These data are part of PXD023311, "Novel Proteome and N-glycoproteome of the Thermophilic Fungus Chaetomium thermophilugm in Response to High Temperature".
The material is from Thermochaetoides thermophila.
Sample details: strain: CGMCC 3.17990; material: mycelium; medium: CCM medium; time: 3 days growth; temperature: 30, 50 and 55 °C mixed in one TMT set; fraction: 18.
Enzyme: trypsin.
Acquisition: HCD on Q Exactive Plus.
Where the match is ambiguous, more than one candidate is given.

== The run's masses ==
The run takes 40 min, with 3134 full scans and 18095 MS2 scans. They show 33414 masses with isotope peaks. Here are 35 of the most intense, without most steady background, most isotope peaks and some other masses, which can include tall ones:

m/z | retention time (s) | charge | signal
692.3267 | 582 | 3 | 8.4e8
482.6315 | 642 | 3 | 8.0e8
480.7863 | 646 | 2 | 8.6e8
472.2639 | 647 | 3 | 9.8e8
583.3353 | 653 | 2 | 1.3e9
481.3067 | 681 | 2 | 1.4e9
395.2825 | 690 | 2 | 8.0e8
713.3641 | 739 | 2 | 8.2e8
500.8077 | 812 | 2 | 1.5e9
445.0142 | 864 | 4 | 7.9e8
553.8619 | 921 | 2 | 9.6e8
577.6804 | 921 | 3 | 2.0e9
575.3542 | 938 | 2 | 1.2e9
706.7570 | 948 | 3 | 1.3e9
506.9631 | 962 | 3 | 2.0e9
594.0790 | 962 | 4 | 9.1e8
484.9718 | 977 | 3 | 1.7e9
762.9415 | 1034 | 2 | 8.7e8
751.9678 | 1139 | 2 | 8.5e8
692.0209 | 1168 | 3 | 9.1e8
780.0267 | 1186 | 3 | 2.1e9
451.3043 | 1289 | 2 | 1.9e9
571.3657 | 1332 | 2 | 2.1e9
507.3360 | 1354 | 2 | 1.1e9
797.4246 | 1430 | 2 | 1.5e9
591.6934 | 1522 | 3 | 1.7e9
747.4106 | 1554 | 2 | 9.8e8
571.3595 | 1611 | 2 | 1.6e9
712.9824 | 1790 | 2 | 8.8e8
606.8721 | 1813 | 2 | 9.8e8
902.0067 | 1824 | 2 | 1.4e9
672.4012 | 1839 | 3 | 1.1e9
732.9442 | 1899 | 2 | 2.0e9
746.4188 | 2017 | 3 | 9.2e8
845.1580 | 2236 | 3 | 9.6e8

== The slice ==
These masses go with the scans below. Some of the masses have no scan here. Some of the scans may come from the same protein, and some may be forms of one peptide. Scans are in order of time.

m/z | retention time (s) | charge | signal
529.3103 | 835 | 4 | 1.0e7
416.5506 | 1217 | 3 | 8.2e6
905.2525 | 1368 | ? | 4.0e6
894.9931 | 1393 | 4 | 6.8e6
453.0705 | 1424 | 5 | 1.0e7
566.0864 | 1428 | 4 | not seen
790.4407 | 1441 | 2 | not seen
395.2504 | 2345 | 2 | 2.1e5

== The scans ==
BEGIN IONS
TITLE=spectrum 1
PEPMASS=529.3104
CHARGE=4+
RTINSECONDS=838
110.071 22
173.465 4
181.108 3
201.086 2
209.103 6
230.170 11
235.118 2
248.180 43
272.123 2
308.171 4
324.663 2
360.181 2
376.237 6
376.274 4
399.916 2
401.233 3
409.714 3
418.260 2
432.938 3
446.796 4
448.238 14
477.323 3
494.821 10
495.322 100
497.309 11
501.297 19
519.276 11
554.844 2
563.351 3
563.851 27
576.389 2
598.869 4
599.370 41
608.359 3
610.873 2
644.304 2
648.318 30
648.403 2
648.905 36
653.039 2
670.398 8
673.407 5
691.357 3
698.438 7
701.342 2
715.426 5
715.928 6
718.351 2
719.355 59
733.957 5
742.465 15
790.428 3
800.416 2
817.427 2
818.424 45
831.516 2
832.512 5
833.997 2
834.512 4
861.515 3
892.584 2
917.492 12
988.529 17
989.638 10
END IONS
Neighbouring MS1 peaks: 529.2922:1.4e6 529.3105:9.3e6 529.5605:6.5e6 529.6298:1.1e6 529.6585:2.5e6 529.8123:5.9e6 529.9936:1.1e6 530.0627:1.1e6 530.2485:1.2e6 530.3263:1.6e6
Sequence: none found

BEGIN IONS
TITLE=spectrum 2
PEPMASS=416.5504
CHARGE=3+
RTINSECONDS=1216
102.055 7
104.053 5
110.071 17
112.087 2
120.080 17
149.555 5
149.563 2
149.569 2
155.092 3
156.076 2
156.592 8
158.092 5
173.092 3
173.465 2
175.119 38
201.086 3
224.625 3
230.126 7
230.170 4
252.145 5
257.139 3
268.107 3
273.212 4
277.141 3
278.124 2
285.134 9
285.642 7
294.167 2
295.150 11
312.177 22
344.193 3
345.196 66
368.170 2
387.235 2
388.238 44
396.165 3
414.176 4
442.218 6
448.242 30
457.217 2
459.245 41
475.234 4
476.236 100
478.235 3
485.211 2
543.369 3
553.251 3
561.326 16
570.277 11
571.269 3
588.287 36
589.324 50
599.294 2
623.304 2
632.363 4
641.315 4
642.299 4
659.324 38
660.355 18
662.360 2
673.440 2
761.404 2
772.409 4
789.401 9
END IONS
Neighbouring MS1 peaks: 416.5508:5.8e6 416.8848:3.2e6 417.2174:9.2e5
Sequence: [TMT6plex]-DMLAEFHR (confidence 99%)
Source protein: Uncharacterized protein (CTHT_0026060, G0S6A5, Chaetomium thermophilum)
Peak labels:
- 102.055: imm. E
- 104.053: imm. M
- 110.071: imm. H
- 112.087: imm. R-NH3
- 120.080: imm. F
- 156.592: y2^2
- 158.092: y1-NH3
- 173.092: internal-AE-CO
- 175.119: y1
- 201.086: internal-AE
- 230.126: y3^2
- 230.170: tag ion
- 257.139: internal-FH-CO
- 285.134: internal-FH
- 285.642: y4-H2O^2
- 294.167: y2-H2O
- 295.150: y2-NH3
- 312.177: y2
- 345.196: b1
- 396.165: internal-EFH-H2O
- 414.176: internal-EFH
- 442.218: y3-NH3
- 448.242: a2
- 459.245: y3
- 476.236: b2
- 485.211: internal-AEFH
- 561.326: a3
- 570.277: y4-H2O
- 588.287: y4
- 589.324: b3
- 632.363: a4
- 641.315: y5-H2O
- 642.299: y5-NH3
- 659.324: y5
- 660.355: b4
- 761.404: a5
- 772.409: y6
- 789.401: b5

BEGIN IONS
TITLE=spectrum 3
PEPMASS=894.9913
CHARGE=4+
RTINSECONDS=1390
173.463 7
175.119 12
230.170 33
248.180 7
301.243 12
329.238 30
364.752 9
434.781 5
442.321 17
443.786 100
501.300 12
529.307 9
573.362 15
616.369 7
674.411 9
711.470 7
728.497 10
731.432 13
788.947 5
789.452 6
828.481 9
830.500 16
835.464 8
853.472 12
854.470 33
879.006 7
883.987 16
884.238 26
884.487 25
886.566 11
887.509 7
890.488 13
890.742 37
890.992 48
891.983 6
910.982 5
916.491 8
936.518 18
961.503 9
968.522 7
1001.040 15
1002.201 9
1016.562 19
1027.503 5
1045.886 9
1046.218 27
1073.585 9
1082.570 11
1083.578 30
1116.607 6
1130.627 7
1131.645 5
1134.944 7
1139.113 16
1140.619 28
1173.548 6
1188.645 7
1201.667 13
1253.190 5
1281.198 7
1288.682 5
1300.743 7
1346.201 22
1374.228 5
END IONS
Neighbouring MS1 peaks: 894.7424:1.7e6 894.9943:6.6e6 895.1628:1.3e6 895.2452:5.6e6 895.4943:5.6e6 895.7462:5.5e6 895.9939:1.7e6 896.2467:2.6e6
Sequence: [TMT6plex]-VIMTGVGEGPQK[TMT6plex]TDEYLVAEDGTPVK[TMT6plex]R (confidence 99%)
Source protein: Diphosphomevalonate decarboxylase (CTHT_0020910, G0S3G3, Chaetomium thermophilum)
Peak labels:
- 175.119: y1
- 230.170: tag ion
- 301.243: a1
- 329.238: b1
- 364.752: y4^2
- 434.781: y6-H2O^2
- 442.321: b2
- 443.786: y6^2
- 501.300: y7^2
- 573.362: b3
- 674.411: b4
- 711.470: y4-NH3
- 728.497: y4
- 731.432: b5
- 788.947: y12^2
- 789.452: y12^2 iso1
- 828.481: b12^2
- 830.500: b6
- 835.464: y18^3
- 853.472: y13^2
- 854.470: y19^3
- 879.006: b13^2
- 886.566: y6
- 890.488: precursor-H2O^4
- 890.742: precursor-NH3^4
- 890.992: precursor-NH3^4 iso1
- 910.982: y14^2
- 916.491: y21^3
- 936.518: b14^2
- 961.503: y15^2
- 968.522: y23^3
- 1001.040: b15^2
- 1002.201: y24^3
- 1016.562: b8
- 1045.886: y25^3
- 1046.218: y25^3 iso1
- 1073.585: b9
- 1082.570: b16^2
- 1083.578: y26^3
- 1130.627: y8
- 1134.944: b26^3
- 1139.113: b17^2
- 1188.645: b18^2
- 1201.667: y9
- 1281.198: y19^2
- 1288.682: b20^2
- 1300.743: y10
- 1346.201: b21^2
- 1374.228: y21^2

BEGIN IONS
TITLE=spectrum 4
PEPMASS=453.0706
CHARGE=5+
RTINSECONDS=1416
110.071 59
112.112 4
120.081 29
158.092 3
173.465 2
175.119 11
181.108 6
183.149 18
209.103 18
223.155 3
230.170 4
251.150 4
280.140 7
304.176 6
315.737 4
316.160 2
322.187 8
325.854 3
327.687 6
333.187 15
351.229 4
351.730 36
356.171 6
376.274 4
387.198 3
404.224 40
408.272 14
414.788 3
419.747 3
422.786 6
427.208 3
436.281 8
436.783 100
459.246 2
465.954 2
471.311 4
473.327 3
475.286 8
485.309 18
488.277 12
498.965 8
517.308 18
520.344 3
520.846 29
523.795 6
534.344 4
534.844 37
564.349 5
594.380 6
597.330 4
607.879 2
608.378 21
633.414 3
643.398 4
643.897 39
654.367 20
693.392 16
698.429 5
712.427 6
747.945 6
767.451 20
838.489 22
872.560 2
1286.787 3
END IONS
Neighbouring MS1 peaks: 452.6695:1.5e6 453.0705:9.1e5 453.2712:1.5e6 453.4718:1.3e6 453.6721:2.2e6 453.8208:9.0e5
Sequence: [TMT6plex]-K[TMT6plex]DIGPVFAHALHLAGTR (confidence 99%)
Source protein: Anthranilate phosphoribosyltransferase-like protein (CTHT_0034800, G0S6G1, Chaetomium thermophilum)
Peak labels:
- 110.071: imm. H
- 120.081: imm. F
- 158.092: y1-NH3
- 175.119: y1
- 181.108: internal-AH-CO
- 209.103: internal-AH
- 223.155: internal-LH-CO
- 230.170: tag ion
- 251.150: internal-LH
- 280.140: internal-AHA
- 316.160: y3-NH3
- 322.187: internal-HAL
- 325.854: y9^3
- 327.687: y6^2
- 333.187: y3
- 351.730: b2^2
- 356.171: internal-FAH
- 387.198: y4-NH3
- 404.224: y4
- 408.272: b3^2
- 419.747: y8^2
- 427.208: internal-FAHA
- 436.783: b4^2
- 459.246: internal-HALH
- 475.286: b9^3
- 485.309: b5^2
- 488.277: y9^2
- 498.965: b10^3
- 517.308: y5
- 523.795: y10^2
- 534.844: b6^2
- 597.330: y11^2
- 608.378: b7^2
- 643.897: b8^2
- 654.367: y6
- 712.427: b9^2
- 747.945: b10^2
- 767.451: y7
- 838.489: y8
- 872.560: b4
- 1286.787: b8

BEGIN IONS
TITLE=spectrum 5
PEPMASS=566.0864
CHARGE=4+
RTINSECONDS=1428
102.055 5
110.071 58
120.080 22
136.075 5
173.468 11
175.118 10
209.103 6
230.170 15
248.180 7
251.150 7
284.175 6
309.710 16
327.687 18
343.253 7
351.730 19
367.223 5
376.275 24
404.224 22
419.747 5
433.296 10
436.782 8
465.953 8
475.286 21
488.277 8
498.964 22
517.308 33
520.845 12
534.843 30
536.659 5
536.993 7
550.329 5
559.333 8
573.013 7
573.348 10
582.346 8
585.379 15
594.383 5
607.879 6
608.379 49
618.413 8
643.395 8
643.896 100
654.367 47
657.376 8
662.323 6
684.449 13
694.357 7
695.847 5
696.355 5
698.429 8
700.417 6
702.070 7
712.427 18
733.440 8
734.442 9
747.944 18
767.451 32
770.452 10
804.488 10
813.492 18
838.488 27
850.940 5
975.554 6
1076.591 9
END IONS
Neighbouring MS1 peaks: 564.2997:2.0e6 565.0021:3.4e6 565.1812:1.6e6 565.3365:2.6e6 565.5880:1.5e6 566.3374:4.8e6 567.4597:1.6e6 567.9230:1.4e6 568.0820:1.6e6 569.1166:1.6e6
The same neutral mass as scan 4, at another charge and at about the same time. The peaks in common include that scan's y4, y5, y6, y6^2, y7, y8, y8^2 and y9^2.
Sequence: [TMT6plex]-K[TMT6plex]DIGPVFAHALHLAGTR (confidence 99%)
Source protein: Anthranilate phosphoribosyltransferase-like protein (CTHT_0034800, G0S6G1, Chaetomium thermophilum)
Peak labels:
- 110.071: imm. H
- 120.080: imm. F
- 175.118: y1
- 209.103: internal-AH
- 230.170: tag ion
- 251.150: internal-LH
- 327.687: y6^2
- 351.730: b2^2
- 404.224: y4
- 419.747: y8^2
- 436.782: b4^2
- 475.286: b9^3
- 488.277: y9^2
- 498.964: b10^3
- 517.308: y5
- 534.843: b6^2
- 536.659: b11^3
- 536.993: b11^3 iso1
- 582.346: b12^3
- 608.379: b7^2
- 643.896: b8^2
- 654.367: y6
- 684.449: b2-H2O
- 712.427: b9^2
- 747.944: b10^2
- 767.451: y7
- 804.488: b11^2
- 838.488: y8
- 975.554: y9

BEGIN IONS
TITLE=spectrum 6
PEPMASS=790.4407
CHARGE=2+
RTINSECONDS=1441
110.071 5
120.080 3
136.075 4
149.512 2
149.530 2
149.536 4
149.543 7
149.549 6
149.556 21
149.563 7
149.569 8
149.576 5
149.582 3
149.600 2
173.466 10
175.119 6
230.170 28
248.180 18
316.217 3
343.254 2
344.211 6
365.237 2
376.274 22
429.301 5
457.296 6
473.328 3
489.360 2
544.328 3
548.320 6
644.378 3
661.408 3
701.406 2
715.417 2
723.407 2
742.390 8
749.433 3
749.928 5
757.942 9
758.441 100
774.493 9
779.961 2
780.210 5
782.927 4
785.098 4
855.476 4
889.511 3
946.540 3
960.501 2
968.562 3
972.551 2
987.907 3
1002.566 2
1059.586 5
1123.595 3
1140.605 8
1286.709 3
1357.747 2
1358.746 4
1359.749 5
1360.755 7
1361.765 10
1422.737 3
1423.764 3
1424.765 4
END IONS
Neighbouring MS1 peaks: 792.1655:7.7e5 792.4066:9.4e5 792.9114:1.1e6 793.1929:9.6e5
Sequence: [TMT6plex]-NISM[Oxidation]DLLGDK[TMT6plex] (confidence 99%)
Source protein: Ribosome production factor 2 homolog (HT_0061110, G0SF80, Chaetomium thermophilum)
Peak labels:
- 230.170: tag ion
- 316.217: a1
- 344.211: b1
- 376.274: y1
- 429.301: a2
- 457.296: b2
- 544.328: b3
- 548.320: y3
- 644.378: y4-NH3
- 661.408: y4
- 742.390: b5-CH4SO
- 758.441: precursor-CH4SO^2
- 774.493: y5
- 855.476: b6-CH4SO
- 889.511: y6
- 968.562: b7-CH4SO
- 972.551: y7-CH4SO
- 1059.586: y8-CH4SO
- 1123.595: y8
- 1140.605: b9-CH4SO

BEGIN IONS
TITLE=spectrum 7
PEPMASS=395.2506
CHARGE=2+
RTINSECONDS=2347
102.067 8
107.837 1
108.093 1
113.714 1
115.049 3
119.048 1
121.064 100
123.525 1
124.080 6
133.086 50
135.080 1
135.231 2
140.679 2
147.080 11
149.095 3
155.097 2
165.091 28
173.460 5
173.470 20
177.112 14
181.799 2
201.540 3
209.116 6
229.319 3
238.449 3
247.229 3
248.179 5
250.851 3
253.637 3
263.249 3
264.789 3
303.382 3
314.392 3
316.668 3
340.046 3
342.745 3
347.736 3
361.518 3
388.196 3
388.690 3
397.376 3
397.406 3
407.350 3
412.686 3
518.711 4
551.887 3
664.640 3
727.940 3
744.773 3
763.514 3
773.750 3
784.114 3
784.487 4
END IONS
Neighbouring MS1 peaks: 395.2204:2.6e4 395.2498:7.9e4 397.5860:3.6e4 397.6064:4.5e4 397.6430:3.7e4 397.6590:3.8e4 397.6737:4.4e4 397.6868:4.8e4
Sequence: no reliable match

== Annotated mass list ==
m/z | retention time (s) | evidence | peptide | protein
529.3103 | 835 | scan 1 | unassigned | -
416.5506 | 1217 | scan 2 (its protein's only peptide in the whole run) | [TMT6plex]-DMLAEFHR | Uncharacterized protein (G0S6A5) (rests on one peptide)
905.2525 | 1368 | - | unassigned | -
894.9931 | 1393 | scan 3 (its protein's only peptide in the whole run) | [TMT6plex]-VIMTGVGEGPQK[TMT6plex]TDEYLVAEDGTPVK[TMT6plex]R | Diphosphomevalonate decarboxylase (G0S3G3) (rests on one peptide)
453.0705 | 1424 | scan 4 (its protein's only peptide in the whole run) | [TMT6plex]-K[TMT6plex]DIGPVFAHALHLAGTR | Anthranilate phosphoribosyltransferase-like protein (G0S6G1) (rests on one peptide)
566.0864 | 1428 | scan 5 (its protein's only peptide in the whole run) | [TMT6plex]-K[TMT6plex]DIGPVFAHALHLAGTR | Anthranilate phosphoribosyltransferase-like protein (G0S6G1) (rests on one peptide)
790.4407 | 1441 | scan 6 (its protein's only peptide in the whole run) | [TMT6plex]-NISM[Oxidation]DLLGDK[TMT6plex] | HT_0061110 (rests on one peptide)
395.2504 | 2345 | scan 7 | unassigned | -